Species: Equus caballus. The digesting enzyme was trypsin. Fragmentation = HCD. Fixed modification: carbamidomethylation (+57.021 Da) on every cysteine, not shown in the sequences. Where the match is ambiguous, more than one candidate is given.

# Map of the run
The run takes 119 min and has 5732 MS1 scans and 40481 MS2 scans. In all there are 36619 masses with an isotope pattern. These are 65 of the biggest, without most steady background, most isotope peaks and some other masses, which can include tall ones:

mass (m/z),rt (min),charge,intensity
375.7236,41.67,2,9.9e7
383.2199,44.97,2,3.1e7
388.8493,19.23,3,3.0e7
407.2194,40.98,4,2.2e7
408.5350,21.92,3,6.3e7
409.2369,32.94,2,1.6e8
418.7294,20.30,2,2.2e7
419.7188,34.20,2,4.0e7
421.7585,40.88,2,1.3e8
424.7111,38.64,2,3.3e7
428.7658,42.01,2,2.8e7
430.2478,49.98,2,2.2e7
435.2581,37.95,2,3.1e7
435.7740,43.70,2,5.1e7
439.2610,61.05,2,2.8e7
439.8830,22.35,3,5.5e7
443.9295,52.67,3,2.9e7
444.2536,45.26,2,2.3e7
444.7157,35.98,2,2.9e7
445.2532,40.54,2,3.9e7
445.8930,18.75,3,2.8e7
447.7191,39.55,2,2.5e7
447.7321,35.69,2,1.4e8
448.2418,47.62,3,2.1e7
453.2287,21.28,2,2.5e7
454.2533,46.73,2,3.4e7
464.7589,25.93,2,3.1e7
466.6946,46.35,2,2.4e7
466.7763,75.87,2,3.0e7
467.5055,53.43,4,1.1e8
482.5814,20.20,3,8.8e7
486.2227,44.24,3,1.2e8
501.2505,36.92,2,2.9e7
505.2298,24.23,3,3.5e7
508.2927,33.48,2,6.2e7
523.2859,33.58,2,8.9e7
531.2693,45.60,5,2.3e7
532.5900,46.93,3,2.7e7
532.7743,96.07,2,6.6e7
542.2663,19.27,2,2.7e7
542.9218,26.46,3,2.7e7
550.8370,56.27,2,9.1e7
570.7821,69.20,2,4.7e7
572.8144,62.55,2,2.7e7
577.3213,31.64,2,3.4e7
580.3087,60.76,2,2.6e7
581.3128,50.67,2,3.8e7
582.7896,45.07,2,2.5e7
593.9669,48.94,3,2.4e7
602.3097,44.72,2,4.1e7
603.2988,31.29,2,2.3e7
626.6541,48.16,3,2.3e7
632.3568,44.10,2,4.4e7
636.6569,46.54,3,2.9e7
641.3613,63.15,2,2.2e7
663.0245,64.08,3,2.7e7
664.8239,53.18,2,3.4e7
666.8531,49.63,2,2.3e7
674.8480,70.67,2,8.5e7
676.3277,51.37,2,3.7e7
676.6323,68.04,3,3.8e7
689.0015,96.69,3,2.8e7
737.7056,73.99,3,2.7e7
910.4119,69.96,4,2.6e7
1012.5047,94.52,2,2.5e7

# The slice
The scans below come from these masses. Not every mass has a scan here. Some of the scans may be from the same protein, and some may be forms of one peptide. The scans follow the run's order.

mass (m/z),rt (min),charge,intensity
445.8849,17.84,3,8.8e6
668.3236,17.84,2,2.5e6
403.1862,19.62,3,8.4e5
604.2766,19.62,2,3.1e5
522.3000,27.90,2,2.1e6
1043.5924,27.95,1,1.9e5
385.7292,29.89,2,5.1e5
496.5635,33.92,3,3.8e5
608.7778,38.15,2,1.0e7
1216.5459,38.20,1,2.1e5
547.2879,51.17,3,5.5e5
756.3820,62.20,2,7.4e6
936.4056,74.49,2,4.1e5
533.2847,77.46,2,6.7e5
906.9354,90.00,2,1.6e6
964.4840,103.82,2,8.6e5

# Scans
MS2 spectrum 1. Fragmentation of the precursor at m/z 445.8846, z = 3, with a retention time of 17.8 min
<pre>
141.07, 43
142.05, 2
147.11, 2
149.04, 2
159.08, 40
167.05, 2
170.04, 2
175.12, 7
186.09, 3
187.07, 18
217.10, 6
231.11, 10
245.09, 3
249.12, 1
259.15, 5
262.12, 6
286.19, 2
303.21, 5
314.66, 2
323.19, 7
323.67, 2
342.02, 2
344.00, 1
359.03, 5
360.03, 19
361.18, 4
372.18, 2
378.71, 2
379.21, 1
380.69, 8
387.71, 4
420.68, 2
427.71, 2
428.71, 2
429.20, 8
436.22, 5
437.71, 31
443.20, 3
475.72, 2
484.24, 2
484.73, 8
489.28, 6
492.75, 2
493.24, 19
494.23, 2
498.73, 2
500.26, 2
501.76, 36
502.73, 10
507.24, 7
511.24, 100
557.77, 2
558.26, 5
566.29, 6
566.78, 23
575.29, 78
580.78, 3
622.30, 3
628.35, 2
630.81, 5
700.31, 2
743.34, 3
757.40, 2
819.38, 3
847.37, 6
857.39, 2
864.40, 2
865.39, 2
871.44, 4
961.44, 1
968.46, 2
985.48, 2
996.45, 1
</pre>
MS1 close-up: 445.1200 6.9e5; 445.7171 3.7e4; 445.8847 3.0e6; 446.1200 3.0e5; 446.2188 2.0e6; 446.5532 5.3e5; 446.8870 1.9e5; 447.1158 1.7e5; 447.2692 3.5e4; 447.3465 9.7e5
Sequences that fit: {"GEFNNERGERK": "confident, 99%"}
Source protein: Sodium/potassium-transporting ATPase subunit beta (ATP1B1, F6PN44)
Annotation:
147.11 → y1
159.08 → a2
187.07 → b2
262.12 → FN internal
286.19 → y2-NH3
303.21 → y2
323.19 → y5 2+
378.71 → y6-H2O 2+
379.21 → y6-NH3 2+
387.71 → y6 2+
436.22 → y7-NH3 2+
489.28 → y4
492.75 → y8-H2O 2+
493.24 → y8-NH3 2+
501.76 → y8 2+
566.29 → y9-H2O 2+
566.78 → y9-NH3 2+
575.29 → y9 2+
628.35 → y5-NH3
630.81 → y10-H2O 2+
757.40 → y6-NH3
819.38 → a7
847.37 → b7
871.44 → y7-NH3
985.48 → y8-NH3

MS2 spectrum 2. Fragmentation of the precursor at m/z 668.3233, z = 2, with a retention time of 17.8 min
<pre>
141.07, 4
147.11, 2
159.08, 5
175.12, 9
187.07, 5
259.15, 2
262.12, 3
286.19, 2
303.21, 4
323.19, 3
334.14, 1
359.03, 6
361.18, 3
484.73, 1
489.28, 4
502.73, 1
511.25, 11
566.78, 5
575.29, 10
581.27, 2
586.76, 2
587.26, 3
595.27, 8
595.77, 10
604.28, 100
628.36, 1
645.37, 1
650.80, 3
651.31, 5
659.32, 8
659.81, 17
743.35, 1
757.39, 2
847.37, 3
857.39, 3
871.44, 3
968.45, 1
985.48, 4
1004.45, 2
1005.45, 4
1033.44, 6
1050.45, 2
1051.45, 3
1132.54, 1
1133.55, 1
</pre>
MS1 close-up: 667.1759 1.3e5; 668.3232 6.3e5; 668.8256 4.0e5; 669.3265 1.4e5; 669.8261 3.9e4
The same neutral mass as scan 1, at another charge and at about the same time. The peaks in common include scan 1's b2, b7, y1, y2, y4, y5 2+ and y9 2+.
Sequences that fit: {"GEFNNERGERK": "confident, 99%"}
Source protein: Sodium/potassium-transporting ATPase subunit beta (ATP1B1, F6PN44)
Annotation:
147.11 → y1
159.08 → a2
187.07 → b2
286.19 → y2-NH3
303.21 → y2
323.19 → y5 2+
334.14 → b3
489.28 → y4
566.78 → y9-NH3 2+
575.29 → y9 2+
586.76 → b10-NH3 2+
587.26 → b10-NH3 2+ isotope
595.27 → b10 2+
595.77 → b10 2+ isotope
628.36 → y5-NH3
645.37 → y5
659.32 → p-H2O 2+
659.81 → p-NH3 2+
757.39 → y6-NH3
847.37 → b7
871.44 → y7-NH3
985.48 → y8-NH3
1033.44 → b9
1132.54 → y9-NH3

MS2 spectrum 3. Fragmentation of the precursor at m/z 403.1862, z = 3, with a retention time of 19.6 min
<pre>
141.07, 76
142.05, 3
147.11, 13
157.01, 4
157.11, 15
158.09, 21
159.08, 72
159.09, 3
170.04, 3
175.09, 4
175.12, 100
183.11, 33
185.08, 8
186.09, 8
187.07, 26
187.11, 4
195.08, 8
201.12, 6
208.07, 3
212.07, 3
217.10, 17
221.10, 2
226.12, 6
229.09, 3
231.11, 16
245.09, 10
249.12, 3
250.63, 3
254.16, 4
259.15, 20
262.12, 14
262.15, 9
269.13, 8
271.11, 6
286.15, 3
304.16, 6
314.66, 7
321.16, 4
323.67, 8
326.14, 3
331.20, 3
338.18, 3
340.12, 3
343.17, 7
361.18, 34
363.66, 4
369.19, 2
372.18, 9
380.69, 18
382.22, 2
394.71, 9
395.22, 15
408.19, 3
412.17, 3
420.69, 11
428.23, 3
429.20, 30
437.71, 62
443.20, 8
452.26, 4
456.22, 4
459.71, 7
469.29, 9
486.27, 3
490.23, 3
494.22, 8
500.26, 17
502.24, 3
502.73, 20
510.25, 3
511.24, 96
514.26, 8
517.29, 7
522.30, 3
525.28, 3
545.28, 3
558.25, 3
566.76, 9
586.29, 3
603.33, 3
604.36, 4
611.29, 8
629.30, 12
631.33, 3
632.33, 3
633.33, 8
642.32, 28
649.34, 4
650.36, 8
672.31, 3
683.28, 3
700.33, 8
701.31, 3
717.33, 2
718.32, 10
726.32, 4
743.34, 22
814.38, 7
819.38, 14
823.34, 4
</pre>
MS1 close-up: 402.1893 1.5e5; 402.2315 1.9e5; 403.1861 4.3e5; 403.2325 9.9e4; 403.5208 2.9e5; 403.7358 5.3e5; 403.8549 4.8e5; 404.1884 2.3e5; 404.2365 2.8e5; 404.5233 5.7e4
Relative to scan 1, the neutral mass is about 128.10 Da lighter. The peaks in common include scan 1's b2. Moved by the same mass, divided by the ion's charge: that scan's y2 to 175.12 (y1 here), y4 to 361.18 (y3 here), y5 2+ to 259.15 (y4 2+ here), y6 2+ to 323.67 (y5 2+ here), y8 2+ to 437.71 (y7 2+ here).
Sequences that fit: {"GEFNNERGER": "confident, 99%"}
Source protein: Sodium/potassium-transporting ATPase subunit beta (ATP1B1, F6PN44)
Annotation:
157.11 → y1-H2O
158.09 → y1-NH3
159.08 → a2
175.12 → y1
187.07 → b2
229.09 → NN internal
250.63 → y4-NH3 2+
259.15 → y4 2+
262.12 → FN internal
286.15 → y2-H2O
304.16 → y2
314.66 → y5-H2O 2+
323.67 → y5 2+
343.17 → y3-H2O
361.18 → y3
372.18 → y6-NH3 2+
380.69 → y6 2+
429.20 → y7-NH3 2+
437.71 → y7 2+
500.26 → y4-NH3
502.24 → y8-H2O 2+
502.73 → y8-NH3 2+
511.24 → y8 2+
517.29 → y4
566.76 → y9-H2O 2+
629.30 → y5-NH3
743.34 → y6-NH3

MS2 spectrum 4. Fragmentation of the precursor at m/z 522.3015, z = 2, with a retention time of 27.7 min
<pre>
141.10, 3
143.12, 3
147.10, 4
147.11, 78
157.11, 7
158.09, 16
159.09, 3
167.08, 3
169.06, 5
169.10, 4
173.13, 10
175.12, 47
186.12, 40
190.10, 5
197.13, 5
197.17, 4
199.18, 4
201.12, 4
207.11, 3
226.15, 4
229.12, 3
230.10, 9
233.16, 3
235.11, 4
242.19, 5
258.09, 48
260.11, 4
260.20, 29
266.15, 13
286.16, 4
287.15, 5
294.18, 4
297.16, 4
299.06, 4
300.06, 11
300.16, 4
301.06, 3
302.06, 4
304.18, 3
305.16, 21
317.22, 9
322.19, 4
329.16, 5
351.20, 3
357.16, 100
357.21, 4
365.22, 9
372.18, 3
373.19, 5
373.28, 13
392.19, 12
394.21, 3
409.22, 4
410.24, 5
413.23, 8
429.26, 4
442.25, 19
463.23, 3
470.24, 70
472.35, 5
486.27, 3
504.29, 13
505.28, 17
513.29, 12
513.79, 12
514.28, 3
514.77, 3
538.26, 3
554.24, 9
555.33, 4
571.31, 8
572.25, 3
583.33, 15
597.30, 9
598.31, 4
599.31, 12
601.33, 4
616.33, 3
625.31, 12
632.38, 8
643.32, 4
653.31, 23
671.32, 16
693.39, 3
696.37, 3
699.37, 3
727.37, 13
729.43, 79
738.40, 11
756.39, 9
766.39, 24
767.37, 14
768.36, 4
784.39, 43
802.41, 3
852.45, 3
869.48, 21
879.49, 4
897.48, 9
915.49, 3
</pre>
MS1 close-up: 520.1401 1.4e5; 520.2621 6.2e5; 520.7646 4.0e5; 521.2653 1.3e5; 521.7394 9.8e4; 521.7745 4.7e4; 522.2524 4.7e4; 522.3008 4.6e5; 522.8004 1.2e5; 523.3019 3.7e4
Sequences that fit: {"EGKPCVIIK": "confident, 99%"}
Source protein: Sodium/potassium-transporting ATPase subunit beta (ATP1B1, F6PN44)
Annotation:
147.11 → y1
169.06 → b2-H2O
242.19 → y2-H2O
260.20 → y2
297.16 → b3-H2O
357.16 → PCV internal
365.22 → y6 2+
373.19 → CVI internal
373.28 → y3
394.21 → b4-H2O
429.26 → y7 2+
470.24 → PCVI internal
472.35 → y4
513.29 → p-H2O 2+
513.79 → p-NH3 2+
554.24 → b5-H2O
572.25 → b5
583.33 → PCVII internal
632.38 → y5
643.32 → a6
653.31 → b6-H2O
671.32 → b6
729.43 → y6
766.39 → b7-H2O
767.37 → b7-NH3
897.48 → b8

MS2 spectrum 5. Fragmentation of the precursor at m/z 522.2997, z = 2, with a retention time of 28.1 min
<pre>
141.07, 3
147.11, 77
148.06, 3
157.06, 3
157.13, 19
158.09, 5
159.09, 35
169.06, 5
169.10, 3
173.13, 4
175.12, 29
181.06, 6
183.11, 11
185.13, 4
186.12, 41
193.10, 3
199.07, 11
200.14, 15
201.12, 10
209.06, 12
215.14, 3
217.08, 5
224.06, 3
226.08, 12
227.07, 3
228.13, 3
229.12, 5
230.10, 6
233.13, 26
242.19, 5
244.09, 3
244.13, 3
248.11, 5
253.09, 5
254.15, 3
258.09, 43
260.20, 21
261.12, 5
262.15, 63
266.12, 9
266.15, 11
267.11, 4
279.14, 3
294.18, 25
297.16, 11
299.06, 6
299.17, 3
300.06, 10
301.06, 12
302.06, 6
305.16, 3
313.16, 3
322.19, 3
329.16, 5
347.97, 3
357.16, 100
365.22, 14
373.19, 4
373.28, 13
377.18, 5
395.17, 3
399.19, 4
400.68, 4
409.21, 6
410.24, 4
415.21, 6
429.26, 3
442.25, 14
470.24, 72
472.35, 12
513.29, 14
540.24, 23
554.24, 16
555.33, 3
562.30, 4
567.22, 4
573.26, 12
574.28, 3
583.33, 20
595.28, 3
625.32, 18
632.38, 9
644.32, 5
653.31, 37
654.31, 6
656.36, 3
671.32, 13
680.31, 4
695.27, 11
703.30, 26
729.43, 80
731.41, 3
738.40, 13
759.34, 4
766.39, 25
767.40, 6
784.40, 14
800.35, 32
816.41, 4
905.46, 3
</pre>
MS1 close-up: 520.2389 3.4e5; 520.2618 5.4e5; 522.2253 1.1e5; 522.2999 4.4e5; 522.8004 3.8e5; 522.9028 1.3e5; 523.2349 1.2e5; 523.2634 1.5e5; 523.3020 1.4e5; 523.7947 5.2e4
Same precursor as scan 4 and at about the same time. The peaks in common include that scan's y1, y2, y3, y4, y5, y6, y6 2+ and y7 2+.
Sequences that fit: {"EGKPCVIIK": "confident, 99%"}
Source protein: Sodium/potassium-transporting ATPase subunit beta (ATP1B1, F6PN44)
Annotation:
147.11 → y1
169.06 → b2-H2O
242.19 → y2-H2O
260.20 → y2
297.16 → b3-H2O
357.16 → PCV internal
365.22 → y6 2+
373.28 → y3
429.26 → y7 2+
470.24 → PCVI internal
472.35 → y4
513.29 → p-H2O 2+
554.24 → b5-H2O
583.33 → PCVII internal
632.38 → y5
653.31 → b6-H2O
671.32 → b6
729.43 → y6
766.39 → b7-H2O
784.40 → b7

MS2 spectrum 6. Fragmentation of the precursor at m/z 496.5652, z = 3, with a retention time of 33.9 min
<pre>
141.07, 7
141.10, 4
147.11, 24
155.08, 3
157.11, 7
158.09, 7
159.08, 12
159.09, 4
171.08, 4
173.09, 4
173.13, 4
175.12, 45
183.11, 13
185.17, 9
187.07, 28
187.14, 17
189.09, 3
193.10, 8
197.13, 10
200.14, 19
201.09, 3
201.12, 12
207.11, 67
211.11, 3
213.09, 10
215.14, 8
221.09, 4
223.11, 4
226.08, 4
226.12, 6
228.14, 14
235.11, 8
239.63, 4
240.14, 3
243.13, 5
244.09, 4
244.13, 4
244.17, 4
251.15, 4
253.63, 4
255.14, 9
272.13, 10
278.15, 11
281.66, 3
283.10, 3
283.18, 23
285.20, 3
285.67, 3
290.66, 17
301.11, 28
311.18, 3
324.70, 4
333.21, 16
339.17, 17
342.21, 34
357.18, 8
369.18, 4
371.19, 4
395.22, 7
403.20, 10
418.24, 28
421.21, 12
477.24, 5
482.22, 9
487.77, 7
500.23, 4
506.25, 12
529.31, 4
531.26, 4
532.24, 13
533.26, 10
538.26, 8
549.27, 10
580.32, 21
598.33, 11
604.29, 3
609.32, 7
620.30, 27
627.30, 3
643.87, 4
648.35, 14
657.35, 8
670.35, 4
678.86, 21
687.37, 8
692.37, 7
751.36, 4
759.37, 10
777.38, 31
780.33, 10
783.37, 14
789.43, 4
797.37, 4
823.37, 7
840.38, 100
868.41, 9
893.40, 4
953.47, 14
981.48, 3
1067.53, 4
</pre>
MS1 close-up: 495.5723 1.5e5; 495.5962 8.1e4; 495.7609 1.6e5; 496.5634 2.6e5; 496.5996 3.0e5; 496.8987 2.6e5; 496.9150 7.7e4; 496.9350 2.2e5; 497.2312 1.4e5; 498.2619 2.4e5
Sequences that fit: {"AYGENIGYSDKDR": "confident, 99%"}
Source protein: Sodium/potassium-transporting ATPase subunit beta (ATP1B1, F6PN44)
Annotation:
157.11 → y1-H2O
158.09 → y1-NH3
175.12 → y1
207.11 → a2
235.11 → b2
272.13 → y2-H2O
283.10 → GEN-H2O internal
301.11 → GEN internal
339.17 → ENI-H2O internal
357.18 → ENI internal
418.24 → y3
421.21 → IGYS internal
477.24 → y8 2+
533.26 → y4
620.30 → y5
783.37 → y6
823.37 → y7-NH3
840.38 → y7
953.47 → y8

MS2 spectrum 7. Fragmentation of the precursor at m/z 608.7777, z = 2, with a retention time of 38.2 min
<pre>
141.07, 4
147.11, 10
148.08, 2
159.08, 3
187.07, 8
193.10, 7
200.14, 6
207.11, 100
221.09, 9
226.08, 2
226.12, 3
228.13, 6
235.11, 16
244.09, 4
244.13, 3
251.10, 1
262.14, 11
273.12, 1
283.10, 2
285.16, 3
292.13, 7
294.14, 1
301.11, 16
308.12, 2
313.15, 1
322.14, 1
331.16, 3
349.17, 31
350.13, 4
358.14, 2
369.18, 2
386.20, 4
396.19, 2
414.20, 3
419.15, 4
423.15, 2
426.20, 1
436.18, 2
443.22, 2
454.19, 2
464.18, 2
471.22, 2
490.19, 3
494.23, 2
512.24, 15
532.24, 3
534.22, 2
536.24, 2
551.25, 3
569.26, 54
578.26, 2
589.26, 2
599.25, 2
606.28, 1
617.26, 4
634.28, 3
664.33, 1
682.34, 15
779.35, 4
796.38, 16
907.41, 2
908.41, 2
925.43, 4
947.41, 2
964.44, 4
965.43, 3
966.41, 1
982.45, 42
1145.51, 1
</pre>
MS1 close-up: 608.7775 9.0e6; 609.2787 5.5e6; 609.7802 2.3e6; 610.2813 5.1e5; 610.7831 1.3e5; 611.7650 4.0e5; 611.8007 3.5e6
Relative to scan 6, the neutral mass is about 271.13 Da lighter. Recurring here: that scan's b2. Shifted by that mass: scan 6's y3 to 147.11 (y1 here), y5 to 349.17 (y3 here), y6 to 512.24 (y4 here), y7 to 569.26 (y5 here), y8 to 682.34 (y6 here).
Sequences that fit: {"AYGENIGYSDK": "confident, 99%"}
Source protein: Sodium/potassium-transporting ATPase subunit beta (ATP1B1, F6PN44)
Annotation:
147.11 → y1
159.08 → GE-CO internal
187.07 → GE internal
193.10 → YG-CO internal
200.14 → NI-CO internal
207.11 → a2
221.09 → YG internal
226.08 → EN-H2O internal
228.13 → NI internal
235.11 → b2
244.09 → EN internal
244.13 → y2-H2O
251.10 → YS internal
262.14 → y2
283.10 → GEN-H2O internal
285.16 → NIG internal
292.13 → b3
301.11 → GEN internal
308.12 → GYS internal
331.16 → y3-H2O
349.17 → y3
350.13 → YGE internal
414.20 → GENI internal
423.15 → GYSD internal
464.18 → YGEN internal
494.23 → y4-H2O
512.24 → y4
551.25 → y5-H2O
569.26 → y5
664.33 → y6-H2O
682.34 → y6
779.35 → y7-NH3
796.38 → y7
907.41 → y8-H2O
908.41 → y8-H2O isotope
925.43 → y8
964.44 → y9-H2O
965.43 → y9-NH3
982.45 → y9
1145.51 → y10

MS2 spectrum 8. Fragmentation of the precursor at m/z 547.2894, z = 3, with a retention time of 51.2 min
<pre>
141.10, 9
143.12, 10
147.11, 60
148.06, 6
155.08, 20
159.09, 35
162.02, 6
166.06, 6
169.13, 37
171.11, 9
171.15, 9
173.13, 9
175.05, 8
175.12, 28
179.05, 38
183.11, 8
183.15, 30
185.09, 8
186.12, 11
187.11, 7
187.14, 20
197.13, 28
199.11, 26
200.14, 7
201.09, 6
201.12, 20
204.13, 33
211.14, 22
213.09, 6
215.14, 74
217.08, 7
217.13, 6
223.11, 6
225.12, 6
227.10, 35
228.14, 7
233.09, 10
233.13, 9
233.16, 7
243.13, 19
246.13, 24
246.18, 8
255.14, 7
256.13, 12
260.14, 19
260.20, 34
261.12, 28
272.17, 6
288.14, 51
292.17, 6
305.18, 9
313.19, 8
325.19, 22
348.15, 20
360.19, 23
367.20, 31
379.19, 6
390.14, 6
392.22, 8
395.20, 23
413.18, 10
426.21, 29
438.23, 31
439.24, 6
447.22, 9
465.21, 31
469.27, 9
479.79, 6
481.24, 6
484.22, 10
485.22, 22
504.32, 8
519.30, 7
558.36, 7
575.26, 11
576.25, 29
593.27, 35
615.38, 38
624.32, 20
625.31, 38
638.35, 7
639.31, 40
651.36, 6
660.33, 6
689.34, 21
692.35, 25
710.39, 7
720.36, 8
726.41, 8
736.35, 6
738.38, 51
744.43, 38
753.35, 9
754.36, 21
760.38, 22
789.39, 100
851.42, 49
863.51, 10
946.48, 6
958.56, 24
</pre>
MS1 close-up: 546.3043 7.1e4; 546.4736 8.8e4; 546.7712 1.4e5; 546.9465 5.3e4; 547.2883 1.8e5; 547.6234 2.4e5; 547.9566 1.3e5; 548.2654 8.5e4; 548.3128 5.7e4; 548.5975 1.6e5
Sequences that fit: {"KYSPYVLPVQCTGK": "confident, 99%"}
Source protein: Sodium/potassium-transporting ATPase subunit beta (ATP1B1, F6PN44)
Annotation:
147.11 → y1
186.12 → y2-H2O
187.11 → y2-NH3
204.13 → y2
288.14 → y5-H2O 2+
292.17 → b2
305.18 → y3
325.19 → PVQ internal
348.15 → YSP internal
360.19 → PYV internal
379.19 → b3
395.20 → y7 2+
465.21 → y4
575.26 → y5-H2O
576.25 → y5-NH3
593.27 → y5
639.31 → b5
692.35 → y6
710.39 → a6
738.38 → b6
789.39 → y7

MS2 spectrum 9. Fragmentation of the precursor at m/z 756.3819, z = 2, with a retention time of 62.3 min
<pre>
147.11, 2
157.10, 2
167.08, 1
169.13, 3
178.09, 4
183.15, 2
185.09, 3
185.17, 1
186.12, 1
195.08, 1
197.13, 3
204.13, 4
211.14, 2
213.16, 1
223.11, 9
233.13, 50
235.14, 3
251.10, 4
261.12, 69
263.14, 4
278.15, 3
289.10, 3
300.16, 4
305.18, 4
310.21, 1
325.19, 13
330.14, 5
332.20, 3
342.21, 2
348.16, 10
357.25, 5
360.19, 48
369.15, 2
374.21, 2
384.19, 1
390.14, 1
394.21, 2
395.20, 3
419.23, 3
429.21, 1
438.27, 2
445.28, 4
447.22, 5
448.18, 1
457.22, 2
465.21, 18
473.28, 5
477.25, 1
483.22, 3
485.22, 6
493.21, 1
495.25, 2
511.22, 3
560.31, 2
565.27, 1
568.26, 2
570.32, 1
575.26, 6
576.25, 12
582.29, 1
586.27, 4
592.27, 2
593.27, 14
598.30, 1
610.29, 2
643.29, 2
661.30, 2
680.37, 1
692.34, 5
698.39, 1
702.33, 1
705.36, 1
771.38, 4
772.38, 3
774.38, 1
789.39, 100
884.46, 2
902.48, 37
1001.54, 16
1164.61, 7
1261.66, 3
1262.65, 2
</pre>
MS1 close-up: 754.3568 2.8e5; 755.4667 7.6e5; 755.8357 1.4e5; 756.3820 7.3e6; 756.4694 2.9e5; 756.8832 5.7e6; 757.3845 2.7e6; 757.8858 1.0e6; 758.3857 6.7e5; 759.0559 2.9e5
Compared with scan 8, the neutral mass is about 128.10 Da lighter. Shared peaks include scan 8's y1, y2, y3, y4, y5, y6, y7 and y7 2+. Shifted by that mass: that scan's b3 to 251.10 (b2 here), b5 to 511.22 (b4 here), b6 to 610.29 (b5 here).
Sequences that fit: {"YSPYVLPVQCTGK": "confident, 99%"}
Source protein: Sodium/potassium-transporting ATPase subunit beta (ATP1B1, F6PN44)
Annotation:
147.11 → y1
157.10 → SP-CO internal
167.08 → SP-H2O internal
169.13 → PV-CO internal
183.15 → LP-CO internal
185.09 → SP internal
185.17 → VL-CO internal
186.12 → y2-H2O
197.13 → PV internal
204.13 → y2
211.14 → LP internal
213.16 → VL internal
223.11 → a2
233.13 → PY-CO internal
235.14 → YV-CO internal
251.10 → b2
261.12 → PY internal
263.14 → YV internal
289.10 → QC internal
305.18 → y3
310.21 → VLP internal
325.19 → PVQ internal
330.14 → b3-H2O
348.16 → b3
360.19 → PYV internal
390.14 → QCT internal
395.20 → y7 2+
438.27 → LPVQ internal
447.22 → SPYV internal
448.18 → y4-NH3
465.21 → y4
473.28 → PYVL internal
483.22 → a4
485.22 → PVQC internal
493.21 → b4-H2O
511.22 → b4
575.26 → y5-H2O
576.25 → y5-NH3
582.29 → a5
586.27 → PVQCT internal
592.27 → b5-H2O
593.27 → y5
610.29 → b5
643.29 → PVQCTG internal
692.34 → y6
705.36 → b6-H2O
771.38 → y7-H2O
789.39 → y7
884.46 → y8-H2O
902.48 → y8
1001.54 → y9
1164.61 → y10
1261.66 → y11

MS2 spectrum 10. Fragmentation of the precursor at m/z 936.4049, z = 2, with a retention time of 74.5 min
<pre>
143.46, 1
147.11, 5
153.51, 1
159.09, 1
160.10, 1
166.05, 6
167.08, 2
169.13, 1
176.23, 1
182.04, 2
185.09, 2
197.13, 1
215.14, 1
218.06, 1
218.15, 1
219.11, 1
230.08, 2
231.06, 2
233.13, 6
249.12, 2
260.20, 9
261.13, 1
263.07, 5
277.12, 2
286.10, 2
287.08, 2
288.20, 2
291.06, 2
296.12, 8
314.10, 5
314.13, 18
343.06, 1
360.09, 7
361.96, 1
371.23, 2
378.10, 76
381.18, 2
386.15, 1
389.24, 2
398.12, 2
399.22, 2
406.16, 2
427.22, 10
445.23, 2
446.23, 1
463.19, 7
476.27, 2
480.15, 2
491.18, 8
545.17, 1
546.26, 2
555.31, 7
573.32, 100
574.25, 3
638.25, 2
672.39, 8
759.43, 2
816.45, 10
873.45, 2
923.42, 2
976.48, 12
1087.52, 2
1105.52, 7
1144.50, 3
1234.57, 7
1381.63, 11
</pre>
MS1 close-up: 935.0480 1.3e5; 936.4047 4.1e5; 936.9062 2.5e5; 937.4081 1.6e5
Sequences that fit: {"DDM[+15.9949]IFEECGSVPSELK": "confident, 99%"}
Source protein: Sodium/potassium-transporting ATPase subunit beta (ATP1B1, F6PN44)
Annotation:
147.11 → y1
167.08 → PS-H2O internal
169.13 → VP-CO internal
185.09 → PS internal
197.13 → VP internal
218.06 → CG internal
231.06 → b2
233.13 → M[+15.9949]I-CO internal
249.12 → FE-CO internal
260.20 → y2
261.13 → M[+15.9949]I internal
263.07 → DM[+15.9949] internal
277.12 → FE internal
296.12 → PSE-H2O internal
314.10 → b3-CH4SO
314.13 → PSE internal
360.09 → b3-H2O
371.23 → y3-H2O
378.10 → b3
389.24 → y3
406.16 → FEE internal
427.22 → PSEL internal
463.19 → a4
476.27 → y4
491.18 → b4
555.31 → y5-H2O
573.32 → y5
574.25 → b5-CH4SO
638.25 → b5
672.39 → y6
816.45 → y8
976.48 → y9
1087.52 → y10-H2O
1105.52 → y10
1234.57 → y11
1381.63 → y12

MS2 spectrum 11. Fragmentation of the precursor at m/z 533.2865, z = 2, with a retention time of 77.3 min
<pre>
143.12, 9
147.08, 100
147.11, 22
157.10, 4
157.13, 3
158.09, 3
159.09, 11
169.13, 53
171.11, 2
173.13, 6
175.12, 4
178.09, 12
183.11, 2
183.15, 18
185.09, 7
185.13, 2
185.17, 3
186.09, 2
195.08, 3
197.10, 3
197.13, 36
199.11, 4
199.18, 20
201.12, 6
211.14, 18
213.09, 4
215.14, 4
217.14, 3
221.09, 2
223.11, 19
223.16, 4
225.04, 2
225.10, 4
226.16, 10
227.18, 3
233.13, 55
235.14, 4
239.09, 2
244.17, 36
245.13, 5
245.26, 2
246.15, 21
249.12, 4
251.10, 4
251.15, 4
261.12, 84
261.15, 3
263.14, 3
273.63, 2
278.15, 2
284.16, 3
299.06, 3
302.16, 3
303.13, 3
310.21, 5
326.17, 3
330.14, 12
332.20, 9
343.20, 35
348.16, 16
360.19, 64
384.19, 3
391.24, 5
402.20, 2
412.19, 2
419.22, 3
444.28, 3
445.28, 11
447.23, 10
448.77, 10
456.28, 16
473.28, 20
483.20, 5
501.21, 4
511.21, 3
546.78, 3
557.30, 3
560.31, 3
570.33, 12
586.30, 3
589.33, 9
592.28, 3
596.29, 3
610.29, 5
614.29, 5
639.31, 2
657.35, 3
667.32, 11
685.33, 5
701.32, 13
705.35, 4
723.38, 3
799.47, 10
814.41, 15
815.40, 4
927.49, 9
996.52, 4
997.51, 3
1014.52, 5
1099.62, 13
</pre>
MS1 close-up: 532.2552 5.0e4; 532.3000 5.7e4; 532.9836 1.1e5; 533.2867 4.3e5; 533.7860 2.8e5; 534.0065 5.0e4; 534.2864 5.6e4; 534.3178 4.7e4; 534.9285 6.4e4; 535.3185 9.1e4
Compared with scan 9, the neutral mass is about 446.19 Da lighter. Recurring here: scan 9's b2, b3, b4 and b5. Shifted by that mass: scan 9's y5 to 147.08 (y1 here), y6 to 246.15 (y2 here), y7 to 343.20 (y3 here), y8 to 456.28 (y4 here).
Sequences that fit: {"YSPYVLPVQ": "confident, 99%"}
Source protein: Sodium/potassium-transporting ATPase subunit beta (ATP1B1, F6PN44)
Annotation:
147.08 → y1
223.11 → a2
246.15 → y2
251.10 → b2
310.21 → VLP internal
326.17 → y3-NH3
330.14 → b3-H2O
343.20 → y3
348.16 → b3
360.19 → PYV internal
447.23 → SPYV internal
456.28 → y4
473.28 → PYVL internal
511.21 → b4
570.33 → PYVLP internal
592.28 → b5-H2O
610.29 → b5
705.35 → b6-H2O
723.38 → b6

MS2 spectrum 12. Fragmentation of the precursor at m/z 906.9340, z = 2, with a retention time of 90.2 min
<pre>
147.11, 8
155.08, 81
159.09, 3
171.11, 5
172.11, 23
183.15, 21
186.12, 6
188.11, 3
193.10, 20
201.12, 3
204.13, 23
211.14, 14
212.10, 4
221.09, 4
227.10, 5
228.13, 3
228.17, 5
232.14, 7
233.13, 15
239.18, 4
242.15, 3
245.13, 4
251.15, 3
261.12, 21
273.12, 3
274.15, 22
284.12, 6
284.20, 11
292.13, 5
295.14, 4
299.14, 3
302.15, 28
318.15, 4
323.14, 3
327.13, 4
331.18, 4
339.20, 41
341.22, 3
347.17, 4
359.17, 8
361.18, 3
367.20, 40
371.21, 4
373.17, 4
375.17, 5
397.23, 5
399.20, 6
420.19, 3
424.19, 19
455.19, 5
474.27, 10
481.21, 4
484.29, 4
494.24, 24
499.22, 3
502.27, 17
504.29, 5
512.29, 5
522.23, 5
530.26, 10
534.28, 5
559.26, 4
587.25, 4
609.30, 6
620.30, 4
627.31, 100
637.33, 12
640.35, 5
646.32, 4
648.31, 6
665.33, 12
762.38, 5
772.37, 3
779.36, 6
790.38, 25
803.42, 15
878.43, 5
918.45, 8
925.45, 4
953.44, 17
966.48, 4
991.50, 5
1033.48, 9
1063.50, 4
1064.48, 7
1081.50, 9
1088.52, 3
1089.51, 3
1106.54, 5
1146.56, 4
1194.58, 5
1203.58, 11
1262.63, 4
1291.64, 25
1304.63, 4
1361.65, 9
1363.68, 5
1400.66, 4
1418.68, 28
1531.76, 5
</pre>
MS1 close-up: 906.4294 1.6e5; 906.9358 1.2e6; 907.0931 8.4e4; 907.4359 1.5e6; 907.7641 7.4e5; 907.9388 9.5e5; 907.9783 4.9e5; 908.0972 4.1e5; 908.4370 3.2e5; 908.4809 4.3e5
Sequences that fit: {"GYPGFPLQYYPYYGK": "confident, 99%"}
Source protein: Sodium/potassium-transporting ATPase subunit beta (ATP1B1, F6PN44)
Annotation:
147.11 → y1
186.12 → y2-H2O
193.10 → a2
204.13 → y2
221.09 → b2
302.15 → PGF internal
318.15 → b3
339.20 → PLQ internal
347.17 → a4
367.20 → y3
375.17 → b4
399.20 → PGFP internal
424.19 → YYP internal
455.19 → QYY internal
481.21 → PYYG internal
494.24 → a5
502.27 → PLQY internal
512.29 → PGFPL internal
522.23 → b5
530.26 → y4
587.25 → YYPY internal
627.31 → y5
646.32 → y10 2+
665.33 → PLQYY internal
762.38 → PLQYYP internal
790.38 → y6
878.43 → y14 2+
953.44 → y7
1064.48 → y8-NH3
1081.50 → y8
1194.58 → y9
1291.64 → y10

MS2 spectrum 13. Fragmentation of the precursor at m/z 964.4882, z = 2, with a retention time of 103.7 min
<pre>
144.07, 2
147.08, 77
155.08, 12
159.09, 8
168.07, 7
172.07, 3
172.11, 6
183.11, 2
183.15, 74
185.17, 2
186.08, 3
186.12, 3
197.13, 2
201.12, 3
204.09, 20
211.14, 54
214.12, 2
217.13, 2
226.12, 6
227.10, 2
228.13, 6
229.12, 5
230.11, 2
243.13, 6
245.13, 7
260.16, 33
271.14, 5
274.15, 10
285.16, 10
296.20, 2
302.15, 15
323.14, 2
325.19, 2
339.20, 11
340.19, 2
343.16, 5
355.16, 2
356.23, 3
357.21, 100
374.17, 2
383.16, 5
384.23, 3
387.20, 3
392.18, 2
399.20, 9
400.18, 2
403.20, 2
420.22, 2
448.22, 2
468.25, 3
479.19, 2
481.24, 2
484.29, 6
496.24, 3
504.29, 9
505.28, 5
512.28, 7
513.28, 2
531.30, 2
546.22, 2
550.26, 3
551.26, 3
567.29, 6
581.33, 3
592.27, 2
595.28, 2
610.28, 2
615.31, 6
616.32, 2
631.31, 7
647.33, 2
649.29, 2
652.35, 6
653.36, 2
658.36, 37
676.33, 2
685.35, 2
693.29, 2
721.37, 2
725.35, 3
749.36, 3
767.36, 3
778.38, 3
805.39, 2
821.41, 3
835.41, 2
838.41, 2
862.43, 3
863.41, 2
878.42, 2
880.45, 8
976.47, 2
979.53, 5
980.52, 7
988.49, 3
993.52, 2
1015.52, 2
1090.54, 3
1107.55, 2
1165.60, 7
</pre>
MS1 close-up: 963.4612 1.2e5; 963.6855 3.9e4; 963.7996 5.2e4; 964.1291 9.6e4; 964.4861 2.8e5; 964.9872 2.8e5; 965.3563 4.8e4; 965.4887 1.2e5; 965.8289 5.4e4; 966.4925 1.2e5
Sequences that fit: {"IGNVEYFGLGGYPGFPLQ": "fairly confident, 90%"}
Source protein: Sodium/potassium-transporting ATPase subunit beta (ATP1B1, F6PN44)
Annotation:
147.08 → y1
228.13 → GLG internal
243.13 → y2-NH3
260.16 → y2
271.14 → GNV internal
285.16 → b3
302.15 → PGF internal
339.20 → y3-H2O
340.19 → y3-NH3
343.16 → NVE internal
356.23 → a4
357.21 → y3
374.17 → VEY-H2O internal
384.23 → b4
392.18 → VEY internal
399.20 → PGFP internal
481.24 → YFGL internal
496.24 → b5-NH3
504.29 → y4
512.28 → PGFPL internal
513.28 → b5
658.36 → y6
676.33 → b6
805.39 → b7-H2O
821.41 → y7
863.41 → b8-NH3
976.47 → b9-NH3
993.52 → b9
1090.54 → b11-NH3
1107.55 → b11

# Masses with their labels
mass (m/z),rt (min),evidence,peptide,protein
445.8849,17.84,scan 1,GEFNNERGERK,ATP1B1
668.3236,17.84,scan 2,GEFNNERGERK,ATP1B1
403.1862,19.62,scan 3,GEFNNERGER,ATP1B1
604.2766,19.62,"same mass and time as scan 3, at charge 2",GEFNNERGER,ATP1B1
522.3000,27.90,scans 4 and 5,EGKPCVIIK,ATP1B1
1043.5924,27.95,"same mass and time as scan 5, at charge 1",EGKPCVIIK,ATP1B1
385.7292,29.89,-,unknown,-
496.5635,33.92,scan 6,AYGENIGYSDKDR,ATP1B1
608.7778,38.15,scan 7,AYGENIGYSDK,ATP1B1
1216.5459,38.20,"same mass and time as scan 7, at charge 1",AYGENIGYSDK,ATP1B1
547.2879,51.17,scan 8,KYSPYVLPVQCTGK,ATP1B1
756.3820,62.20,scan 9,YSPYVLPVQCTGK,ATP1B1
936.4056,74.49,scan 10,DDM[+15.9949]IFEECGSVPSELK,ATP1B1
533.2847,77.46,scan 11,YSPYVLPVQ,ATP1B1
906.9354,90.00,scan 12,GYPGFPLQYYPYYGK,ATP1B1
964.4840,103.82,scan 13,IGNVEYFGLGGYPGFPLQ,ATP1B1

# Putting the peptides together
- Scans 1, 2, 3, 4, 5, 6, 7, 8, 9, 10, 11, 12 and 13: 11 peptides of Sodium/potassium-transporting ATPase subunit beta (ATP1B1, F6PN44). These scans cover residues 119-134, 137-147, 171-179, 203-216, 224-248 and 278-290 of its 303 residues.